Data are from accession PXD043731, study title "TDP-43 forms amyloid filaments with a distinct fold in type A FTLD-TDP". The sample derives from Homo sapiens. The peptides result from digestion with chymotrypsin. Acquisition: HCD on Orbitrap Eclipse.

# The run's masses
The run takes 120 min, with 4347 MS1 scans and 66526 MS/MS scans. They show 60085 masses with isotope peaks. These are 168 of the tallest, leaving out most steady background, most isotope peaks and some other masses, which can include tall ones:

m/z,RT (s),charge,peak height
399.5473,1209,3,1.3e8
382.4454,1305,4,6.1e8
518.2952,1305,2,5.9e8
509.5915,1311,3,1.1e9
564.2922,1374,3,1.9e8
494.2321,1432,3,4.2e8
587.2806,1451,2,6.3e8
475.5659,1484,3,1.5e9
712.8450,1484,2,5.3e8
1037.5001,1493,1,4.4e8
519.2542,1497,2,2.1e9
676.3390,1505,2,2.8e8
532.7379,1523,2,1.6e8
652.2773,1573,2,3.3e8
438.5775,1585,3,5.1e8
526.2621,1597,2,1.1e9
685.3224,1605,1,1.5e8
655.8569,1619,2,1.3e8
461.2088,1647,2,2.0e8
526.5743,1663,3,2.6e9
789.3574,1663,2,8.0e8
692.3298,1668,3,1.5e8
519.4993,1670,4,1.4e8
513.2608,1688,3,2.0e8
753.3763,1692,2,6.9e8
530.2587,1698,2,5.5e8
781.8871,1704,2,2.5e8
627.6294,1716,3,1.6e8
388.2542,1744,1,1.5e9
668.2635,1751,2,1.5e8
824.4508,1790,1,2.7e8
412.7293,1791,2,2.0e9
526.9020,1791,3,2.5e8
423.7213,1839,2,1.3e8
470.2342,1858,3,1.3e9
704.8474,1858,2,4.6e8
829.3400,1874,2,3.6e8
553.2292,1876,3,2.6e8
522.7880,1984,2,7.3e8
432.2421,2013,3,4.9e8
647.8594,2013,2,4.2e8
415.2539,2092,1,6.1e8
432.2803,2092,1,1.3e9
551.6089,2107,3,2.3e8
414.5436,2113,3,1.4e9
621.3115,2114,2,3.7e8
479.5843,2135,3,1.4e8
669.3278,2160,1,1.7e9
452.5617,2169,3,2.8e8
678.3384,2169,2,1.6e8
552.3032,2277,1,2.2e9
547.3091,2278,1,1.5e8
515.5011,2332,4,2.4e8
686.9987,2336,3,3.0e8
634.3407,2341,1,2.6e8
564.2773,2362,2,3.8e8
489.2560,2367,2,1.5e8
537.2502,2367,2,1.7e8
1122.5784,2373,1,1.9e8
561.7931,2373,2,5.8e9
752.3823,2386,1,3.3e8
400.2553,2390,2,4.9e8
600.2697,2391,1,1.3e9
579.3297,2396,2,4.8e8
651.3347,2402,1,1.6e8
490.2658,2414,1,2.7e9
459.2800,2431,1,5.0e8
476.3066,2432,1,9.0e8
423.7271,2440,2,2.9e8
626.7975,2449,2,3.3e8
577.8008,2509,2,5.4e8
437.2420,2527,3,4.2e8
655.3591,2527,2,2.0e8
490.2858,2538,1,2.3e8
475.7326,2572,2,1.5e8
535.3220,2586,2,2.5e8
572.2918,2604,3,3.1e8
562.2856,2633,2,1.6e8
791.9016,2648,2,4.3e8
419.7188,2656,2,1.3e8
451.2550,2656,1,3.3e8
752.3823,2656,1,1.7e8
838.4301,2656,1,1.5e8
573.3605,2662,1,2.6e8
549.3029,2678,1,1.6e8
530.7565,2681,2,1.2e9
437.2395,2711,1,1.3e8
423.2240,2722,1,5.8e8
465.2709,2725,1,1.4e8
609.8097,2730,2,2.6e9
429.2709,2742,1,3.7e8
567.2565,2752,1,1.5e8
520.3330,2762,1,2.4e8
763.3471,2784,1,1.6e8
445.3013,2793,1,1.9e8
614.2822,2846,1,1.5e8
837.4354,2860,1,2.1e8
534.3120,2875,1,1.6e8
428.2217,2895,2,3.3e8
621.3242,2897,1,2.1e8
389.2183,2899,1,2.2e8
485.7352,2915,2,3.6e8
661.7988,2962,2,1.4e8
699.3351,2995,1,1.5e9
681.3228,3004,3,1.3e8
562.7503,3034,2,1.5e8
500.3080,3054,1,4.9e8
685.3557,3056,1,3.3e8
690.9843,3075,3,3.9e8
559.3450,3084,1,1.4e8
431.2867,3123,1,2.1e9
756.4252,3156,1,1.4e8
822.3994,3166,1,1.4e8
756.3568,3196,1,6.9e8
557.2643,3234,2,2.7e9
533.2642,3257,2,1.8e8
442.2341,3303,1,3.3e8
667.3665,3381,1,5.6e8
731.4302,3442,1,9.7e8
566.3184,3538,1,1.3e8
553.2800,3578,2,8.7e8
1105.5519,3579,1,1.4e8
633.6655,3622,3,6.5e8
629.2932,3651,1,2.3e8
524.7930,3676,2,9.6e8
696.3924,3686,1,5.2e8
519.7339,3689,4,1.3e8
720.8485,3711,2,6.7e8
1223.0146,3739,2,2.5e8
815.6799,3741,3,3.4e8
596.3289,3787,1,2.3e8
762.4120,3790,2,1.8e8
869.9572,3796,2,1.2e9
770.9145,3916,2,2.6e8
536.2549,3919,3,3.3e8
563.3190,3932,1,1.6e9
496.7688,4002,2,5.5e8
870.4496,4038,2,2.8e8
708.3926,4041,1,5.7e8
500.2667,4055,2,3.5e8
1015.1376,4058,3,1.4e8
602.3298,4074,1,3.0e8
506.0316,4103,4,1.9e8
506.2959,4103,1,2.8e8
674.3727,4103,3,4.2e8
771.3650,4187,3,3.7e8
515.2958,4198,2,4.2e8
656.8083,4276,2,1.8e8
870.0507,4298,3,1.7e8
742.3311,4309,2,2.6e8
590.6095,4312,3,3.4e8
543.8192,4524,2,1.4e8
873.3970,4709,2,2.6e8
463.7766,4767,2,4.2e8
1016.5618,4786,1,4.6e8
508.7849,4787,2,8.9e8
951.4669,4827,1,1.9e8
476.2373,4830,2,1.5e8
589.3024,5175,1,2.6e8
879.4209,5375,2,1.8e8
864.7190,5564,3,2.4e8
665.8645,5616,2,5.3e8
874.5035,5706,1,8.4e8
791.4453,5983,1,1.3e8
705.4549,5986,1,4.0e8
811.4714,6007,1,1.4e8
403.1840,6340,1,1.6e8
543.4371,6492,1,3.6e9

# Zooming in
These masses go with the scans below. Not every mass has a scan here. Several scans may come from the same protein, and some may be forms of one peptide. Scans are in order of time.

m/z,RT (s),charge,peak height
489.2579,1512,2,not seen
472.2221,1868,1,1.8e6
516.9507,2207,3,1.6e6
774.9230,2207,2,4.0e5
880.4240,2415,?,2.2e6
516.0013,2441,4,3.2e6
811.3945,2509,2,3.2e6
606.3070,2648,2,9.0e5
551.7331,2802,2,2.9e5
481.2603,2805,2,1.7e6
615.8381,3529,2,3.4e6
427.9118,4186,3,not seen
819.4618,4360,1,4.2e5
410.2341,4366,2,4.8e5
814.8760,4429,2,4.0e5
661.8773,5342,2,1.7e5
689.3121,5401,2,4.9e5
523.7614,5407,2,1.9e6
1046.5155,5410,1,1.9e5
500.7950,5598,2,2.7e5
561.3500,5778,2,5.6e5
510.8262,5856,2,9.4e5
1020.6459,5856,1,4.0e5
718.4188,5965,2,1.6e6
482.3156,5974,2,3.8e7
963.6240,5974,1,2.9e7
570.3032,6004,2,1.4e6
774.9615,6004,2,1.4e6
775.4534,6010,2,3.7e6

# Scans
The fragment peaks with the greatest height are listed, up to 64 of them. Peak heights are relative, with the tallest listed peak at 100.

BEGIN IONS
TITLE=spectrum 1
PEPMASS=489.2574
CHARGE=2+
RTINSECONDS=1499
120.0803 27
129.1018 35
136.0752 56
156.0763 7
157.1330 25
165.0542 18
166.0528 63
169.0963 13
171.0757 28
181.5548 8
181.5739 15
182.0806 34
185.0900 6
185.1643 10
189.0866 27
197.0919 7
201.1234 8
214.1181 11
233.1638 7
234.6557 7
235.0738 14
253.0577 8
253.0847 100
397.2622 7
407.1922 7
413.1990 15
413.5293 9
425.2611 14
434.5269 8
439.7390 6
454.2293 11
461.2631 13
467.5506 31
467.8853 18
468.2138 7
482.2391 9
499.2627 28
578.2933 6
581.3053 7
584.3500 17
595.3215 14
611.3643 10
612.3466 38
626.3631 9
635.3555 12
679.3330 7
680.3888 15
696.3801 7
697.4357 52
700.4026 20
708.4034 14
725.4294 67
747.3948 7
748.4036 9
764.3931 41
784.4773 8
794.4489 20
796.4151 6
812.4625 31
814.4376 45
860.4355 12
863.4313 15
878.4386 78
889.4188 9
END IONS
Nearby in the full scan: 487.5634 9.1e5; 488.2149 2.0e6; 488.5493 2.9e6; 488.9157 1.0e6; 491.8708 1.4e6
What it could be:
#1 VNERLISM[+15.9949] (99%)
Peak identities:
166.0528 y1
189.0866 y2-64
197.0919 b2-17
201.1234 internal IS
214.1181 b2
235.0738 y2-18
253.0847 y2
482.2391 b4-17
499.2627 b4
584.3500 a5
595.3215 b5-17
612.3466 b5
635.3555 y5
697.4357 a6
700.4026 y6-64
708.4034 b6-17
725.4294 b6
764.3931 y6
794.4489 b7-18
812.4625 b7
814.4376 y7-64
860.4355 y7-18
878.4386 y7

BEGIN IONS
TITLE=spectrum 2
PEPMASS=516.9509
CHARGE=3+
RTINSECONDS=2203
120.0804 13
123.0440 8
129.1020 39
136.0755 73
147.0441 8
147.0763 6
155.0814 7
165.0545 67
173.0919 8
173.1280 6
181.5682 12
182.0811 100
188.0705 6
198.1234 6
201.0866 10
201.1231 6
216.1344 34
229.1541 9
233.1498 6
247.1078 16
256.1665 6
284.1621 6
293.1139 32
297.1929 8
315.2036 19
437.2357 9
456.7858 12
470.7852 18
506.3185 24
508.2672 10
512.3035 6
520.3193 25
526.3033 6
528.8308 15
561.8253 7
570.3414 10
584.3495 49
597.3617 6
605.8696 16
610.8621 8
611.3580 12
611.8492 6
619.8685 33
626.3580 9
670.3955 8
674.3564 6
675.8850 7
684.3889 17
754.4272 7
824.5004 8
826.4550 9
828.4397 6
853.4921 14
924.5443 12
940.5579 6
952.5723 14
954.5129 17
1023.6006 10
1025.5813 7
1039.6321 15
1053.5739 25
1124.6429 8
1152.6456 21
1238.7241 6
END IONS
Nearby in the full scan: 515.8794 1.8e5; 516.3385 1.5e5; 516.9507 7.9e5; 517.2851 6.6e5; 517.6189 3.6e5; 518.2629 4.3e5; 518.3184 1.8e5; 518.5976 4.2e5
What it could be:
#1 SKVVQERLVQAEY (99%)
Peak identities:
136.0755 imm(Y)
173.0919 internal AE-28
182.0811 y1
198.1234 b2-18
201.0866 internal AE
216.1344 b2
293.1139 y2-18
297.1929 b3-18
315.2036 b3
470.7852 b8^2
520.3193 b9^2
584.3495 b10^2
610.8621 b11-18^2
611.3580 b11-17^2
619.8685 b11^2
684.3889 b12^2
940.5579 b8
1039.6321 b9
1238.7241 b11

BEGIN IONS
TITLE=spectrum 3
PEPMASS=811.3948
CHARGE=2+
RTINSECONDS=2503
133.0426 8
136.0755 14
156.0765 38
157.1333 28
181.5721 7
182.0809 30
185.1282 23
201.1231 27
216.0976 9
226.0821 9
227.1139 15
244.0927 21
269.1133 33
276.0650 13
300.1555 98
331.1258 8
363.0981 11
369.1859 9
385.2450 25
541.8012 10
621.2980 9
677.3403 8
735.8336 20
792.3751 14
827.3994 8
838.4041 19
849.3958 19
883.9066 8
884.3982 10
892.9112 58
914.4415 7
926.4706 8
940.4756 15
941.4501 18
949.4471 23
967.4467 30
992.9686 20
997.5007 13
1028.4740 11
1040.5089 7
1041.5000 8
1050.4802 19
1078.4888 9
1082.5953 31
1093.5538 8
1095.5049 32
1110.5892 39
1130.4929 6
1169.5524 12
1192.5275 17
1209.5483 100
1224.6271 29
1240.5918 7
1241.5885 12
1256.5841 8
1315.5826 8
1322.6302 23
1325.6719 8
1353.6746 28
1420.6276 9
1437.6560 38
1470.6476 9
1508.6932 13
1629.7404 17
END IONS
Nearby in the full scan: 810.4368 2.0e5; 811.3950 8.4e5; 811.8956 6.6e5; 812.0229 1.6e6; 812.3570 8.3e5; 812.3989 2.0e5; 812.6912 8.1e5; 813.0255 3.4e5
What it could be:
#1 LADINQERGINESY (99%)
Peak identities:
136.0755 imm(Y)
157.1333 a2
182.0809 y1
185.1282 b2
216.0976 internal NE-28
226.0821 internal NE-18
244.0927 internal NE
269.1133 y2
300.1555 b3
331.1258 internal NES
677.3403 b12^2
838.4041 y7
940.4756 b8
967.4467 y8
997.5007 b9
1082.5953 a10
1093.5538 b10-17
1095.5049 y9
1110.5892 b10
1192.5275 y10-17
1209.5483 y10
1224.6271 b11
1322.6302 y11
1325.6719 a12
1353.6746 b12
1420.6276 y12-17
1437.6560 y12
1508.6932 y13

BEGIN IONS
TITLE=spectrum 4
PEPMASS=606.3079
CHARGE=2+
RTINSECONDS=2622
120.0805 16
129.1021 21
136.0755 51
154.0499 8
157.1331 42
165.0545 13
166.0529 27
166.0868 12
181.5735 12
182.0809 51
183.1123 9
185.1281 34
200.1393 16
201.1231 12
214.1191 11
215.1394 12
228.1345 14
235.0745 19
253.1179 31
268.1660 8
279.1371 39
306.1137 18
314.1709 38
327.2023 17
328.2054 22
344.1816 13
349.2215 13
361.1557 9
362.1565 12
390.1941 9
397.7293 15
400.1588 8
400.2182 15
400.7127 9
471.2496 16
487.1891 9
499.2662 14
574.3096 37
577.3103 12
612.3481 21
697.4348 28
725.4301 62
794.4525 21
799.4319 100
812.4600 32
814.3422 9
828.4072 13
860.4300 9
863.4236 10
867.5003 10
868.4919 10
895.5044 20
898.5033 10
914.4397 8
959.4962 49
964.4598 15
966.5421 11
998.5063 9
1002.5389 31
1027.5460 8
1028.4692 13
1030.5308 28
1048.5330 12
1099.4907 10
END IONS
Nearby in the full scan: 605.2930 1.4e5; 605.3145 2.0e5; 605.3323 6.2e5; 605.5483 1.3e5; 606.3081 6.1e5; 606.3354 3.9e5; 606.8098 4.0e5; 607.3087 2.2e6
Compared with scan 1, the neutral mass is about 234.10 Da heavier. The peaks in common include that scan's b2, b4, b5, b6 and b7. Shifted by that mass: scan 1's y1 to 400.1588 (y3 here), y2 to 487.1891 (y4 here), y6 to 998.5063 (y8 here).
What it could be:
#1 VNERLISM[+15.9949]AY (99%)
Peak identities:
136.0755 imm(Y)
182.0809 y1
214.1191 b2
253.1179 y2
306.1137 internal SM[+15.9949]A
397.7293 b7-18^2
400.1588 y3
471.2496 b8-18^2
487.1891 y4
499.2662 b4
574.3096 p-64^2
612.3481 b5
697.4348 a6
725.4301 b6
794.4525 b7-18
812.4600 b7
895.5044 b8-64
959.4962 b8
966.5421 b9-64
998.5063 y8
1002.5389 a9
1030.5308 b9

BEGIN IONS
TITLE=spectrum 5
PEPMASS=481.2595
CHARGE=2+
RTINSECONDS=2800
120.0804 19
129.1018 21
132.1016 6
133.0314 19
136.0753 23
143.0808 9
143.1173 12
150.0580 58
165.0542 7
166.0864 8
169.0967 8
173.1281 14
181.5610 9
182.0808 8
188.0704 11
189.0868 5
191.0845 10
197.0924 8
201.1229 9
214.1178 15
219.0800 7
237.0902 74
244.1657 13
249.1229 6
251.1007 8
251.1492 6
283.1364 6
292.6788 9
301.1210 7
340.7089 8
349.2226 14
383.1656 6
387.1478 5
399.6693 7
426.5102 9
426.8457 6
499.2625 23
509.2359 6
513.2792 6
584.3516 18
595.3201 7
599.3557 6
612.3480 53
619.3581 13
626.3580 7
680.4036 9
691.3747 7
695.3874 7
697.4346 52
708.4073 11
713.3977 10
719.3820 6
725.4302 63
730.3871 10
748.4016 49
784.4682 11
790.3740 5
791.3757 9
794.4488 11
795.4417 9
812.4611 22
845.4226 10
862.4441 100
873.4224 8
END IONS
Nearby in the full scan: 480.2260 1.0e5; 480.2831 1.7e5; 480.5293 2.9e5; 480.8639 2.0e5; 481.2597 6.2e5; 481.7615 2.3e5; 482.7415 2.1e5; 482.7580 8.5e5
Relative to scan 1, the neutral mass is about 16.00 Da lighter. Recurring here: scan 1's b2, b4, b5, b6 and b7. Shifted by that mass: that scan's y1 to 150.0580, y2 to 237.0902, y5 to 619.3581, y6 to 748.4016, y7 to 862.4441.
What it could be:
#1 VNERLISM (99%)
Peak identities:
150.0580 y1
173.1281 internal IS-28
197.0924 b2-17
201.1229 internal IS
214.1178 b2
219.0800 y2-18
237.0902 y2
499.2625 b4
513.2792 internal NERL
584.3516 a5
595.3201 b5-17
612.3480 b5
619.3581 y5
697.4346 a6
708.4073 b6-17
725.4302 b6
730.3871 y6-18
748.4016 y6
784.4682 a7
794.4488 b7-18
795.4417 b7-17
812.4611 b7
845.4226 y7-17
862.4441 y7

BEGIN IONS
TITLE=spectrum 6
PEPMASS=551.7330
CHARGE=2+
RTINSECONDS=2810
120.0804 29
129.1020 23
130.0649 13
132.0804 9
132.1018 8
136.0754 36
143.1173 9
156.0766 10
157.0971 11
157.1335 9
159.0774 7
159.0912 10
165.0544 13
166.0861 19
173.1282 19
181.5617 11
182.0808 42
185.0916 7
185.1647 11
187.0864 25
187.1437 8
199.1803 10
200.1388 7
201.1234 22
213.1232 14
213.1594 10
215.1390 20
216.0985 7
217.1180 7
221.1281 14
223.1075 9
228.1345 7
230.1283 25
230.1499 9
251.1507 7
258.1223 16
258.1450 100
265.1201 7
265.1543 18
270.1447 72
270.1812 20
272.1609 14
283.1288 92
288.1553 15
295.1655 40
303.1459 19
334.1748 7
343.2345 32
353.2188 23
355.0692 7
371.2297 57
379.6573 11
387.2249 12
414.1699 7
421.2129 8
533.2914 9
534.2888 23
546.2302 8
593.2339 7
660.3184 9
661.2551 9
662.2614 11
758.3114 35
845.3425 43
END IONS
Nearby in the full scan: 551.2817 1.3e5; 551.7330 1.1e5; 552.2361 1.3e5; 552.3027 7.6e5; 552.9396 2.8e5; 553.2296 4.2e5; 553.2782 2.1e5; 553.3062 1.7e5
What it could be:
#1 AWSPDNEHF (99%)
Peak identities:
120.0804 imm(F)
159.0912 imm(W)
166.0861 y1
230.1283 a2
258.1223 b2
303.1459 y2
379.6573 y6^2
414.1699 y3-18
546.2302 y4
661.2551 y5
758.3114 y6
845.3425 y7

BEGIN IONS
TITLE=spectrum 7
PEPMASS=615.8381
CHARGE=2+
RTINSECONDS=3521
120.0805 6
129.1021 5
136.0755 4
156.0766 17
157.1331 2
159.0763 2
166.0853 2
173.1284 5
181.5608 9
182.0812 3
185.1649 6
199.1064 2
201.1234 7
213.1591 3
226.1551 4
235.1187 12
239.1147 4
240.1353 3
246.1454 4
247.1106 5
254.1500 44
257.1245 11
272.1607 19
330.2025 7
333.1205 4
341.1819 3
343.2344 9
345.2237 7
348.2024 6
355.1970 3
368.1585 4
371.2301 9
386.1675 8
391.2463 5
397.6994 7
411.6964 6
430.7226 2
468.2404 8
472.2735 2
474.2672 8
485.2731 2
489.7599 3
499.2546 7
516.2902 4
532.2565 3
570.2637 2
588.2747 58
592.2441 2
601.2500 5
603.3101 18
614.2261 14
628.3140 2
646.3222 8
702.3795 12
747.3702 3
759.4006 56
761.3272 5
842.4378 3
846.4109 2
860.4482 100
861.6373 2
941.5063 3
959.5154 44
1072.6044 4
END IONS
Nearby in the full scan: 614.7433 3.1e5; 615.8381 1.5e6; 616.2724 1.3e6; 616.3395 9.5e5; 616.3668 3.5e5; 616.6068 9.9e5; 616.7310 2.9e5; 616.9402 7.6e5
What it could be:
#1 ASIVTGVEEGRL (99%)
Peak identities:
159.0763 b2
173.1284 internal SI-28
185.1649 internal IV-28
201.1234 internal SI
213.1591 internal IV
254.1500 b3-18
272.1607 b3
343.2344 a4
345.2237 y3
371.2301 b4
430.7226 y8^2
472.2735 b5
474.2672 y4
603.3101 y5
702.3795 y6
759.4006 y7
842.4378 y8-18
860.4482 y8
941.5063 y9-18
959.5154 y9
1072.6044 y10

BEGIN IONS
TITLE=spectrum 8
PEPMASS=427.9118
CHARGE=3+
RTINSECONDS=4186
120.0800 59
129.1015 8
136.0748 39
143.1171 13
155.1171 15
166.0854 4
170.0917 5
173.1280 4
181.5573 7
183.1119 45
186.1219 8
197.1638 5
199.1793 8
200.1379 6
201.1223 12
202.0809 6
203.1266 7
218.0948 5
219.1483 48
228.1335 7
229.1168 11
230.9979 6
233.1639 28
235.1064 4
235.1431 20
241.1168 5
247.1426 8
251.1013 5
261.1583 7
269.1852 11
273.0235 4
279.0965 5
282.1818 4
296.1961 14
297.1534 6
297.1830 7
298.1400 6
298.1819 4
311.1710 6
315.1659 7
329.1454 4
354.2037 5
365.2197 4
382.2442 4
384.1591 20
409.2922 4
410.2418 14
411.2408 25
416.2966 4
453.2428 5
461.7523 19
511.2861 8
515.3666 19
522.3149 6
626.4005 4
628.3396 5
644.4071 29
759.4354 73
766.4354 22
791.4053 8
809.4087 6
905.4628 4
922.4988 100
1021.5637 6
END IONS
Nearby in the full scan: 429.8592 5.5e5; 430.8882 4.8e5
What it could be:
#1 IFVYDEVRKL (99%)
Peak identities:
120.0800 imm(F)
136.0748 imm(Y)
200.1379 y3-17^2
201.1223 internal EV-28
219.1483 internal FV-28
229.1168 internal EV
233.1639 a2
247.1426 internal FV
251.1013 internal YD-28
261.1583 b2
279.0965 internal YD
416.2966 y3
453.2428 y7-17^2
461.7523 y7^2
511.2861 y8^2
515.3666 y4
626.4005 y5-18
644.4071 y5
759.4354 y6
905.4628 y7-17
922.4988 y7
1021.5637 y8

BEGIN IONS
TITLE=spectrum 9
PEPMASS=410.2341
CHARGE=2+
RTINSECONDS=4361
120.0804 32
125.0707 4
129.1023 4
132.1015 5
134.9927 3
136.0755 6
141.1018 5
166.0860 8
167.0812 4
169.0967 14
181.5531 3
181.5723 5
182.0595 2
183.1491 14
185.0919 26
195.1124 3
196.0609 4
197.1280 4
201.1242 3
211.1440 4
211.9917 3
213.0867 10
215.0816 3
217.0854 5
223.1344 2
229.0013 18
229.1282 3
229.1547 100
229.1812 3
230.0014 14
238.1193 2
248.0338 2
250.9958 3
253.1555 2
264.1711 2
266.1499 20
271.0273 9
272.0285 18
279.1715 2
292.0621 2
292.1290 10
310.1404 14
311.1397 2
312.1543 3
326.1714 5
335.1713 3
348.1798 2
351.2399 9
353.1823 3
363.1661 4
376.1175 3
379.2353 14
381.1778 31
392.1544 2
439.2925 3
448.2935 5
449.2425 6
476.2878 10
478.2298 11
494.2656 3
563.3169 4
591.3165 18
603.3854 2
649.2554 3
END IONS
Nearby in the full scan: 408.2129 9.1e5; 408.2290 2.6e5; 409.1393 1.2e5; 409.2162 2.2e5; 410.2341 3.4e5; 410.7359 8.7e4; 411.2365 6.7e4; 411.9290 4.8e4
What it could be:
#1 DPPAPLPL (90%)
Peak identities:
132.1015 y1
141.1018 internal PA-28
169.0967 internal PA
185.0919 a2
195.1124 internal PP
211.1440 y2-18
213.0867 b2
229.1547 y2
266.1499 internal PPA
292.1290 b3-18
310.1404 b3
353.1823 a4
363.1661 b4-18
379.2353 internal PAPL
381.1778 b4
439.2925 y4
476.2878 internal PPAPL
478.2298 b5
563.3169 a6
591.3165 b6

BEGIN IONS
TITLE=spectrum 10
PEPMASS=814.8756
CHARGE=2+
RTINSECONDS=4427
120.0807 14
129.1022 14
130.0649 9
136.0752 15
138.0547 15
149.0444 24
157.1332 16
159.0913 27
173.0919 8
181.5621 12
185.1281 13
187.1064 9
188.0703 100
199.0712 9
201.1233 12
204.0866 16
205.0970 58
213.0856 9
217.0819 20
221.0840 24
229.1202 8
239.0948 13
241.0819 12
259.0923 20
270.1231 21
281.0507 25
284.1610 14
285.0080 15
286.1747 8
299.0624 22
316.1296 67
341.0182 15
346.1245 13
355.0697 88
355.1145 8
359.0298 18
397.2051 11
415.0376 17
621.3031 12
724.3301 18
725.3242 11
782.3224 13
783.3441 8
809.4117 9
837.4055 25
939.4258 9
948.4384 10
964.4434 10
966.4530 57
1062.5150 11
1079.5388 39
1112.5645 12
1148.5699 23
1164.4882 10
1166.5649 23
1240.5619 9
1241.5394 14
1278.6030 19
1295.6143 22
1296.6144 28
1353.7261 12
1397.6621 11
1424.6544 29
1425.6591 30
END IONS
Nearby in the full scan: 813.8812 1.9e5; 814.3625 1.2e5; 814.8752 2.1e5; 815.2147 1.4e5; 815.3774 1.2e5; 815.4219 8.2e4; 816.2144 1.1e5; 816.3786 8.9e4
What it could be:
#1 LATEGDHLQ[+0.9840]LSEEW (99%)
Peak identities:
157.1332 a2
159.0913 imm(W)
185.1281 b2
205.0970 y1
286.1747 b3
316.1296 y2-18
346.1245 internal SEE
397.2051 b4-18
724.3301 b7
809.4117 a8
837.4055 b8
948.4384 b9-18
966.4530 b9
1062.5150 b10-17
1079.5388 b10
1148.5699 b11-18
1166.5649 b11
1278.6030 b12-17
1295.6143 b12
1296.6144 b12 13C
1424.6544 b13
1425.6591 b13 13C

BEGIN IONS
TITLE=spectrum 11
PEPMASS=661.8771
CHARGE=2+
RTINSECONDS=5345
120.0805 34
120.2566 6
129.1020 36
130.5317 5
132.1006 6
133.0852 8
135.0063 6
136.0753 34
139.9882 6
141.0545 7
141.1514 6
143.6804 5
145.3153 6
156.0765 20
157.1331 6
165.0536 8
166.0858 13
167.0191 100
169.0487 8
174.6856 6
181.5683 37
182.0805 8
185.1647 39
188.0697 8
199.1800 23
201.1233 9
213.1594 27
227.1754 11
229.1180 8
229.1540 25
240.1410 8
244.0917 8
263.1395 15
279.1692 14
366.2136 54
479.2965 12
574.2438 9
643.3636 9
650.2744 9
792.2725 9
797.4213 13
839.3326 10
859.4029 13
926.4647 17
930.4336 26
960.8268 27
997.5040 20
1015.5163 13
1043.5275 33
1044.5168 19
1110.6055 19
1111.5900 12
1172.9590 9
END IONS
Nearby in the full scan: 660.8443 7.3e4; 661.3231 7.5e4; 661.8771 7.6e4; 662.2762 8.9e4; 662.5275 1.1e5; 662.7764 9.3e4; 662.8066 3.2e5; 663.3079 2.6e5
What it could be:
#1 VILAENGFLPIH (99%)
Peak identities:
120.0805 imm(F)
156.0765 y1
185.1647 a2
213.1594 b2
366.2136 y3
479.2965 y4
797.4213 y7
926.4647 y8
997.5040 y9
1110.6055 y10

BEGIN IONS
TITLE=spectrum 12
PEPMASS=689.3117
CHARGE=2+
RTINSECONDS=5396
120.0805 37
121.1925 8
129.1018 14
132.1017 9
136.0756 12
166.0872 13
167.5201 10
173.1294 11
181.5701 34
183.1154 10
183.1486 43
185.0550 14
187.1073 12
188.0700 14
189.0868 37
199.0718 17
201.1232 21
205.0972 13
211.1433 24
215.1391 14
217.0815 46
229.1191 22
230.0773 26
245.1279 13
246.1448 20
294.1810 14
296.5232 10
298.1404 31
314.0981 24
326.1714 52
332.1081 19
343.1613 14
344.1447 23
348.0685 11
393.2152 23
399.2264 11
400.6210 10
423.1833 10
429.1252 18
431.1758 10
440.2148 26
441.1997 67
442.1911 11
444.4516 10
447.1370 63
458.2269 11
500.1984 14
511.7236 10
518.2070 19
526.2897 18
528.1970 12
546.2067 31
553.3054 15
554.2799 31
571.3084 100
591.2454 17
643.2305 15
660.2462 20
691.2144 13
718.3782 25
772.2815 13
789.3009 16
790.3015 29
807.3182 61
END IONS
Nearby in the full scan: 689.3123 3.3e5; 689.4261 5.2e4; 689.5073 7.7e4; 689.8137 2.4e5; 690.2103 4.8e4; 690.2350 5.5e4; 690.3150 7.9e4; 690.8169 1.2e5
What it could be:
#1 DTDDVNFPIDNL (99%)
Peak identities:
120.0805 imm(F)
132.1017 y1
183.1486 internal PI-28
189.0868 a2
199.0718 b2-18
211.1433 internal PI
217.0815 b2
229.1191 y2-17
230.0773 internal DN
245.1279 internal FP
246.1448 y2
314.0981 b3-18
326.1714 internal PID
332.1081 b3
343.1613 y3-18
344.1447 y3-17
429.1252 b4-18
431.1758 internal TDDV
440.2148 internal PIDN
447.1370 b4
518.2070 a5
528.1970 b5-18
546.2067 b5
554.2799 y5-17
571.3084 y5
660.2462 b6
718.3782 y6
789.3009 b7-18
807.3182 b7

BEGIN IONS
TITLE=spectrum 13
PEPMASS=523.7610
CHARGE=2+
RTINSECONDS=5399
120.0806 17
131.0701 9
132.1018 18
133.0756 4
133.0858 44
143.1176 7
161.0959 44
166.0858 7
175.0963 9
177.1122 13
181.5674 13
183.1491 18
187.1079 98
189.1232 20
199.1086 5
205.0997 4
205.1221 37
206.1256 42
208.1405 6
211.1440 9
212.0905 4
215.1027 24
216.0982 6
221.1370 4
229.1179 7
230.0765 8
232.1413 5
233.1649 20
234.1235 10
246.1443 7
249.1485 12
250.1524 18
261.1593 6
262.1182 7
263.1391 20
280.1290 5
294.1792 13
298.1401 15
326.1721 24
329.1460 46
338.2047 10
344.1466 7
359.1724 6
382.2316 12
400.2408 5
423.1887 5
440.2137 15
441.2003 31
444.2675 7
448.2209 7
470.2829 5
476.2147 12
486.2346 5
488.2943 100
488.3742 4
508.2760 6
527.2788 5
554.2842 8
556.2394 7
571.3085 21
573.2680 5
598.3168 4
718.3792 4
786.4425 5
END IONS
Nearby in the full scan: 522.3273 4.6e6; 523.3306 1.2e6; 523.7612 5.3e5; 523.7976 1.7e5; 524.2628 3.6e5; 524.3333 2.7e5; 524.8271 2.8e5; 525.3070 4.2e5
Relative to scan 12, this peptide measures about 331.10 Da lighter. Recurring here: scan 12's y1, y2, y5 and y6. Moved by the same mass: scan 12's b5 to 215.1027 (b2 here), b6 to 329.1460 (b3 here), b7 to 476.2147 (b4 here).
What it could be:
#1 DVNFPIDNL (99%)
Peak identities:
120.0806 imm(F)
132.1018 y1
187.1079 a2
215.1027 b2
229.1179 y2-17
246.1443 y2
326.1721 internal PID
329.1460 b3
344.1466 y3-17
359.1724 internal NFP
440.2137 internal PIDN
448.2209 a4
476.2147 b4
554.2842 y5-17
556.2394 b5-17
571.3085 y5
573.2680 b5
718.3792 y6

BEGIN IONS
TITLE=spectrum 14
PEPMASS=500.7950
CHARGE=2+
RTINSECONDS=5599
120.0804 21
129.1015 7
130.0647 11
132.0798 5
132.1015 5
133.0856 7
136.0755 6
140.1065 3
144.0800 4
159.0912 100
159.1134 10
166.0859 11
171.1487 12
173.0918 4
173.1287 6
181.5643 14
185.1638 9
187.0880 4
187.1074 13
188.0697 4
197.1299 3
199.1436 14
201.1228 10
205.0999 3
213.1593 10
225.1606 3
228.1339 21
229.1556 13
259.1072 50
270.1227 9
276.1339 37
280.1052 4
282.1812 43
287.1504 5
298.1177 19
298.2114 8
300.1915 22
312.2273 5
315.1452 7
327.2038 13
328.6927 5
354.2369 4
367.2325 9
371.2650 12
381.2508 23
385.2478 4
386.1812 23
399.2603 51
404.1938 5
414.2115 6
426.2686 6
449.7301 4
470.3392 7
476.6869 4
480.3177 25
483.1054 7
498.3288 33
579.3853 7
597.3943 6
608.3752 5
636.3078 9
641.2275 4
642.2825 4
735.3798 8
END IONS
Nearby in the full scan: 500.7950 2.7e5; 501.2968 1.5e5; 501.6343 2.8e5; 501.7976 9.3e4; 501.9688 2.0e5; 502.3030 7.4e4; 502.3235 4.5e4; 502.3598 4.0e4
What it could be:
#1 VSIVVVQWA (99%)
Peak identities:
159.0912 imm(W)
159.1134 a2
171.1487 internal VV-28
173.1287 internal SI-28
185.1638 internal IV-28
187.1074 b2
199.1436 internal VV
201.1228 internal SI
213.1593 internal IV
228.1339 internal VQ
276.1339 y2
282.1812 b3-18
287.1504 internal QW-28
298.2114 internal VVV
300.1915 b3
312.2273 internal IVV
315.1452 internal QW
327.2038 internal VVQ
371.2650 a4
381.2508 b4-18
386.1812 y3-18
399.2603 b4
404.1938 y3
414.2115 internal VQW
426.2686 internal VVVQ
480.3177 b5-18
498.3288 b5
579.3853 b6-18
597.3943 b6

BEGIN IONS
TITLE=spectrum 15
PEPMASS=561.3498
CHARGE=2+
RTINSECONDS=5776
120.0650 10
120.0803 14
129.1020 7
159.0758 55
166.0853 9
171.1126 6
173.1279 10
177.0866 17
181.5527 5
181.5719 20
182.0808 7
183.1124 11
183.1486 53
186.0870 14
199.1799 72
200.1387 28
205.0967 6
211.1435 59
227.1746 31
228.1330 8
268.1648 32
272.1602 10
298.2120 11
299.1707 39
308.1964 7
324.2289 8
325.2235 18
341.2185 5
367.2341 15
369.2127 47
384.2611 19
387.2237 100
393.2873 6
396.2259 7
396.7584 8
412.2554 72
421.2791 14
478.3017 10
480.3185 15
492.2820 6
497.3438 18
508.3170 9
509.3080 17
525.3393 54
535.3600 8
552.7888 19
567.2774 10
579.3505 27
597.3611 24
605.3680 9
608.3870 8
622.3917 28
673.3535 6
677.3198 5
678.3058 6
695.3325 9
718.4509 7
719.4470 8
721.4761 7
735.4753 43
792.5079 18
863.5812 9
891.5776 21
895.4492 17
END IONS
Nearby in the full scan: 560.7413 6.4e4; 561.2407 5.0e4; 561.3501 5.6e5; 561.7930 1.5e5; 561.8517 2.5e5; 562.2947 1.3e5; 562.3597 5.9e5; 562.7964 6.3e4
What it could be:
#1 IIANIPLPLGT (99%)
Peak identities:
120.0650 y1
159.0758 y2-18
171.1126 internal LG
177.0866 y2
183.1486 internal IP-28
186.0870 internal AN
199.1799 a2
200.1387 internal NI-28
211.1435 internal IP
227.1746 b2
228.1330 internal NI
268.1648 internal PLG
272.1602 y3-18
298.2120 b3
299.1707 internal IAN
308.1964 internal PLP
324.2289 internal IPL
369.2127 y4-18
384.2611 a4
387.2237 y4
396.2259 internal ANIP
412.2554 b4
421.2791 internal IPLP
478.3017 internal PLPLG
497.3438 a5
508.3170 b5-17
525.3393 b5
579.3505 y6-18
597.3611 y6
605.3680 b6-17
622.3917 b6
718.4509 b7-17
735.4753 b7

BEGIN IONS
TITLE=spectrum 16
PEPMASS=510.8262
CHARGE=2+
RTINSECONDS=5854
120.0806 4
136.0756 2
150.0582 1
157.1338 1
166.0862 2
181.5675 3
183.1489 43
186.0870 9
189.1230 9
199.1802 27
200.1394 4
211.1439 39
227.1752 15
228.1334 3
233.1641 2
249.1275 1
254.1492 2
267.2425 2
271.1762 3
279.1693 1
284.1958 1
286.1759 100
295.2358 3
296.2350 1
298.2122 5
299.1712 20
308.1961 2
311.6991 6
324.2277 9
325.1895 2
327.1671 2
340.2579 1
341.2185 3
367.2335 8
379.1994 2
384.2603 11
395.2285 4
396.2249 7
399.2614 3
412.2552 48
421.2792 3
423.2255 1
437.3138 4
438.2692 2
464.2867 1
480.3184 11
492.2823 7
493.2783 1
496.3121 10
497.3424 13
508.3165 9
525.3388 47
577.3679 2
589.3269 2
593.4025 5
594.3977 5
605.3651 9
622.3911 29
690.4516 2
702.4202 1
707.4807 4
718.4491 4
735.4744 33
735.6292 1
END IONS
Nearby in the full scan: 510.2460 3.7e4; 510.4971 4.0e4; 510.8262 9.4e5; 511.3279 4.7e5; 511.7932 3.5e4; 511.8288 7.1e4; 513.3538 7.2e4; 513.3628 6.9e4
Relative to scan 15, the neutral mass is about 101.05 Da lighter. Shared peaks include scan 15's b2, b3, b4, b5, b6 and b7. Shifted by that mass: scan 15's y4 to 286.1759 (y3 here), y6 to 496.3121 (y5 here).
What it could be:
#1 IIANIPLPLG (99%)
Peak identities:
183.1489 internal IP-28
186.0870 internal AN
189.1230 y2
199.1802 a2
200.1394 internal NI-28
211.1439 internal IP
227.1752 b2
228.1334 internal NI
286.1759 y3
298.2122 b3
299.1712 internal IAN
308.1961 internal PLP
324.2277 internal IPL
325.1895 internal NIP
384.2603 a4
395.2285 b4-17
396.2249 internal ANIP
399.2614 y4
412.2552 b4
421.2792 internal IPLP
438.2692 internal NIPL
496.3121 y5
497.3424 a5
508.3165 b5-17
525.3388 b5
594.3977 a6
605.3651 b6-17
622.3911 b6
707.4807 a7
718.4491 b7-17
735.4744 b7

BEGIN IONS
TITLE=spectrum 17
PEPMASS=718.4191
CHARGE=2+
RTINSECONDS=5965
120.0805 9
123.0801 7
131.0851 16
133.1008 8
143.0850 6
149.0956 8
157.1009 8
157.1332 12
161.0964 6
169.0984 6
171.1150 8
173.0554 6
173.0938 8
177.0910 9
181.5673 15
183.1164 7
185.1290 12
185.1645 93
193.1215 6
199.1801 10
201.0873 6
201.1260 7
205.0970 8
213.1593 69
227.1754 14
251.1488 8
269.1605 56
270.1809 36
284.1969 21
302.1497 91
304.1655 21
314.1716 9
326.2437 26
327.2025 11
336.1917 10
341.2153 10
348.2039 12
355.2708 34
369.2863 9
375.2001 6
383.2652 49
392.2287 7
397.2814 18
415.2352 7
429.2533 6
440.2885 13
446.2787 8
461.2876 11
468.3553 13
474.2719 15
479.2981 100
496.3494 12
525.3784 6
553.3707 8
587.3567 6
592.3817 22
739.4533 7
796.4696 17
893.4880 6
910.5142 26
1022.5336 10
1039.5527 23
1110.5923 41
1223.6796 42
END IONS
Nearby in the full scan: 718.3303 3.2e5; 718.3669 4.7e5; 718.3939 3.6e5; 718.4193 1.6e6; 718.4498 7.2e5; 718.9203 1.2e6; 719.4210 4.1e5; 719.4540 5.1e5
Relative to scan 11, the neutral mass is about 113.08 Da heavier. Recurring here: that scan's b2. Shifted by that mass: that scan's y1 to 269.1605 (y2 here), y3 to 479.2981 (y4 here), y4 to 592.3817 (y5 here), y7 to 910.5142 (y8 here), y8 to 1039.5527 (y9 here).
What it could be:
#1 VILAENGFLPIHL (99%)
Peak identities:
120.0805 imm(F)
157.1332 internal LA-28
173.0938 internal AE-28
185.1290 internal LA
185.1645 a2
199.1801 internal IL-28
201.0873 internal AE
205.0970 internal GF
213.1593 b2
227.1754 internal IL
251.1488 y2-18
269.1605 y2
314.1716 internal LAE
326.2437 b3
348.2039 internal PIH
369.2863 a4
397.2814 b4
415.2352 internal GFLP
461.2876 y4-18
479.2981 y4
592.3817 y5
739.4533 y6
796.4696 y7
893.4880 y8-17
910.5142 y8
1022.5336 y9-17
1039.5527 y9
1110.5923 y10
1223.6796 y11

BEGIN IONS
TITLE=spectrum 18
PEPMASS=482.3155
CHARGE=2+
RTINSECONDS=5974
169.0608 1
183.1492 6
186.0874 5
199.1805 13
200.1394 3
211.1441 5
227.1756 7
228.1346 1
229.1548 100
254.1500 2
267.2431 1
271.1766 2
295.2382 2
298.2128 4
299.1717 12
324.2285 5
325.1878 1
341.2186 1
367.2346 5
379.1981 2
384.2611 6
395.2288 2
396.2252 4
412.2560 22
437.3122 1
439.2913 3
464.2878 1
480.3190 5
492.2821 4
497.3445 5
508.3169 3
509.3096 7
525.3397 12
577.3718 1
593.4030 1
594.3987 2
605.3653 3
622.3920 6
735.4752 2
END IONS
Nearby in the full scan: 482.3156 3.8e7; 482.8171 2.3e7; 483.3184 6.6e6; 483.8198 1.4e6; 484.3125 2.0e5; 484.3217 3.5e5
Compared with scan 16, this peptide measures about 57.02 Da lighter. The peaks in common include that scan's b2, b3, b4, b5, b6 and b7. Moved by the same mass: that scan's y3 to 229.1548 (y2 here), y5 to 439.2913 (y4 here).
What it could be:
#1 IIANIPLPL (99%)
Peak identities:
186.0874 internal AN
199.1805 a2
200.1394 internal NI-28
211.1441 y2-18
227.1756 b2
228.1346 internal NI
229.1548 y2
298.2128 b3
299.1717 internal IAN
324.2285 y3-18
325.1878 internal NIP
384.2611 a4
395.2288 b4-17
396.2252 internal ANIP
412.2560 b4
439.2913 y4
497.3445 a5
508.3169 b5-17
525.3397 b5
594.3987 a6
605.3653 b6-17
622.3920 b6
735.4752 b7

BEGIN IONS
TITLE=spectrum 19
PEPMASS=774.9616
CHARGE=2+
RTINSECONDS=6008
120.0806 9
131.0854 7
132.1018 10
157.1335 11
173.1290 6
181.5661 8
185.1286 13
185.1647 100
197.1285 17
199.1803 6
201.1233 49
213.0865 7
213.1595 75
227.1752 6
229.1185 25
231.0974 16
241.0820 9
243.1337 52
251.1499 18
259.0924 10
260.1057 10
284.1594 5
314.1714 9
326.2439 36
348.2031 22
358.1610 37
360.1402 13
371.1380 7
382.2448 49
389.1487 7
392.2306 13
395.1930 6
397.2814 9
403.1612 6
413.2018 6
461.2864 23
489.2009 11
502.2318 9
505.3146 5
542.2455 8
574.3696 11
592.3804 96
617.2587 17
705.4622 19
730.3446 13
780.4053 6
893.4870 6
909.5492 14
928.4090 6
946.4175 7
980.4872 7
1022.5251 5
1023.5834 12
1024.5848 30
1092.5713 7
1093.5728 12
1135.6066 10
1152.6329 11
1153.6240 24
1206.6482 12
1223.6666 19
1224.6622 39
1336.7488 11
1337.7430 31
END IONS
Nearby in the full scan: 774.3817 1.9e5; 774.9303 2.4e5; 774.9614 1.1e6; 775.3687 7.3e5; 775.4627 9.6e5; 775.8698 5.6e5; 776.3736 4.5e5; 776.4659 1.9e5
Against scan 17, the neutral mass is about 113.09 Da heavier. Recurring here: that scan's b2, b3 and b4. Moved by the same mass: scan 17's y2 to 382.2448 (y3 here), y4 to 592.3804 (y5 here), y5 to 705.4622 (y6 here), y7 to 909.5492 (y8 here), y8 to 1023.5834 (y9 here).
What it could be:
#1 VILAENGFLPIHLL (99%)
Peak identities:
120.0806 imm(F)
132.1018 y1
157.1335 internal LA-28
185.1286 internal LA
185.1647 a2
213.1595 b2
227.1752 y2-18
251.1499 internal IH
314.1714 internal LAE
326.2439 b3
348.2031 internal PIH
382.2448 y3
397.2814 b4
461.2864 internal LPIH
592.3804 y5
705.4622 y6
909.5492 y8
1023.5834 y9
1135.6066 y10-17
1152.6329 y10
1206.6482 y11-17
1223.6666 y11
1336.7488 y12

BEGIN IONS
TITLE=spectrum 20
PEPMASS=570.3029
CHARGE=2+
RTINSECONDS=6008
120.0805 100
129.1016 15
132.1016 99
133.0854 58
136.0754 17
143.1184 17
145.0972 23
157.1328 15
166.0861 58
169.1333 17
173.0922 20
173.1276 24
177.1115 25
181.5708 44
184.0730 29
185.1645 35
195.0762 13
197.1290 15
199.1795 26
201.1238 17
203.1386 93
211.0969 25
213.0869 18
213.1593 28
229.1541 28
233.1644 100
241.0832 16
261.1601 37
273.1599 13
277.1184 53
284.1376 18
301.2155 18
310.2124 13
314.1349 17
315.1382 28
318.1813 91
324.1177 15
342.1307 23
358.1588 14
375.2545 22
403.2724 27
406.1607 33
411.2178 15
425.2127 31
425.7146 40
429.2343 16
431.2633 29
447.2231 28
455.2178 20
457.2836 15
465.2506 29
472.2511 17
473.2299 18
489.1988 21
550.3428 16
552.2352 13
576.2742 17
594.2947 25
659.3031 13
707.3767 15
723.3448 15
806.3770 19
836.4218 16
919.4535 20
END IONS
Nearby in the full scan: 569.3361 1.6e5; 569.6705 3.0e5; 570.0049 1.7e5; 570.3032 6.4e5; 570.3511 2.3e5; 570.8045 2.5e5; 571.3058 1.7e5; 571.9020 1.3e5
What it could be:
#1 IFGLFEETAL (95%)
Peak identities:
120.0805 imm(F)
132.1016 y1
203.1386 y2
233.1644 a2
261.1601 b2
318.1813 b3
403.2724 a4
406.1607 internal FEE
431.2633 b4
447.2231 internal GLFE
465.2506 internal FGLF
707.3767 b6
836.4218 b7
919.4535 b8-18

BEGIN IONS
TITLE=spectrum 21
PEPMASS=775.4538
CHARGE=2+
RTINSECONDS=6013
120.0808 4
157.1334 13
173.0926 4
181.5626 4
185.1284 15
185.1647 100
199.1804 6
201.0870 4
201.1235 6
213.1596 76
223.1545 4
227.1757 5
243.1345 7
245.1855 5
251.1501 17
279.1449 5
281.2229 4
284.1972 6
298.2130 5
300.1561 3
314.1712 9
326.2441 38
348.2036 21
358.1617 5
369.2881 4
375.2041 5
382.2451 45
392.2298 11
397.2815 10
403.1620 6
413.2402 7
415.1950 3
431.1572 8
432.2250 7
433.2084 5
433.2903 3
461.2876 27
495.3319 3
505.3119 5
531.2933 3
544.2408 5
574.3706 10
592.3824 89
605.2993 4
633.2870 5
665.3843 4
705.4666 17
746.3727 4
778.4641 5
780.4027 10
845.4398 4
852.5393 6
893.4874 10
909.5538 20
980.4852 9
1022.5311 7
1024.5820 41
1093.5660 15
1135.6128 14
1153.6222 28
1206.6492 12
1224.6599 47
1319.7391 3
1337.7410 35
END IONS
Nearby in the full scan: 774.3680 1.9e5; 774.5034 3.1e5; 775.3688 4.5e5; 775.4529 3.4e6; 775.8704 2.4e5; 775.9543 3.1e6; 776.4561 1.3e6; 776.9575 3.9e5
Compared with scan 19, this peptide measures about 0.98 Da heavier. The peaks in common include scan 19's b2, b3, b4, y3, y5, y6 and y8. Moved by the same mass: scan 19's y9 to 1024.5820, y10 to 1153.6222, y11 to 1224.6599, y12 to 1337.7410.
What it could be:
#1 VILAEN[+0.9840]GFLPIHLL (99%)
Peak identities:
120.0808 imm(F)
157.1334 internal LA-28
173.0926 internal AE-28
185.1284 internal LA
185.1647 a2
201.0870 internal AE
213.1596 b2
223.1545 internal IH-28
227.1757 y2-18
245.1855 y2
251.1501 internal IH
298.2130 internal ILA
314.1712 internal LAE
326.2441 b3
348.2036 internal PIH
369.2881 a4
382.2451 y3
397.2815 b4
433.2084 internal N[+0.9840]GFL
461.2876 internal LPIH
495.3319 y4
592.3824 y5
705.4666 y6
845.4398 b8
852.5393 y7
909.5538 y8
1024.5820 y9
1135.6128 y10-18
1153.6222 y10
1206.6492 y11-18
1224.6599 y11
1319.7391 y12-18
1337.7410 y12

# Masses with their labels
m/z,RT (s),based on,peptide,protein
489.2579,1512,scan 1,VNERLISM[+15.9949],ATP1A1 (or a close relative)
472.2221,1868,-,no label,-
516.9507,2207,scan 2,SKVVQERLVQAEY,PPT1
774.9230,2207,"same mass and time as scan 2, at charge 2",SKVVQERLVQAEY,PPT1
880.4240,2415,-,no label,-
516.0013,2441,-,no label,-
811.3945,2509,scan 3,LADINQERGINESY,PPT1
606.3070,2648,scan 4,VNERLISM[+15.9949]AY,ATP1A1 (or a close relative)
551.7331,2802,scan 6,AWSPDNEHF,WDR1
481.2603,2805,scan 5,VNERLISM,ATP1A1 (or a close relative)
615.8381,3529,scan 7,ASIVTGVEEGRL,ATP1A1 (or a close relative)
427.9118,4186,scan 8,IFVYDEVRKL,ATP1A1
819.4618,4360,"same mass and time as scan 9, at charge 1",DPPAPLPL,PPT1
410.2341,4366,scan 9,DPPAPLPL,PPT1
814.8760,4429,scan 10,LATEGDHLQ[+0.9840]LSEEW,PPT1
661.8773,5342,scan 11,VILAENGFLPIH,ATP1A1
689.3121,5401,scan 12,DTDDVNFPIDNL,ATP1A1
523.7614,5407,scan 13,DVNFPIDNL,ATP1A1
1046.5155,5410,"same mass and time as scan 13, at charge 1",DVNFPIDNL,ATP1A1
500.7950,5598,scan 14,VSIVVVQWA,ATP1A1 (or a close relative)
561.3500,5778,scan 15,IIANIPLPLGT,ATP1A1 (or a close relative)
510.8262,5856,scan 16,IIANIPLPLG,ATP1A1 (or a close relative)
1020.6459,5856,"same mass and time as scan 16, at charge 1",IIANIPLPLG,ATP1A1 (or a close relative)
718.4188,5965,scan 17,VILAENGFLPIHL,ATP1A1
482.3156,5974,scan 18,IIANIPLPL,ATP1A1 (or a close relative)
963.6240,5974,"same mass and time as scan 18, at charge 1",IIANIPLPL,ATP1A1 (or a close relative)
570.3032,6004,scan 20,IFGLFEETAL,ATP1A1 (or a close relative)
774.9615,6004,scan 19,VILAENGFLPIHLL,ATP1A1
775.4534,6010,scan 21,VILAEN[+0.9840]GFLPIHLL,ATP1A1

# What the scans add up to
- Scans 1, 4, 5, 7, 8, 11, 12, 13, 14, 15, 16, 17, 18, 19, 20 and 21: 14 peptides of Sodium/potassium-transporting ATPase subunit alpha-1 (ATP1A1, P05023). These scans cover residues 572-583, 756-767, 794-804, 845-854, 871-884, 924-932, 955-964 and 998-1007 of its 1023 residues. 8 of the peptides could also come from a close relative.
- Scans 2, 3, 9 and 10: 4 peptides of Palmitoyl-protein thioesterase 1 (PPT1, P50897). These scans cover residues 28-35, 173-185, 202-215 and 283-296 of its 306 residues.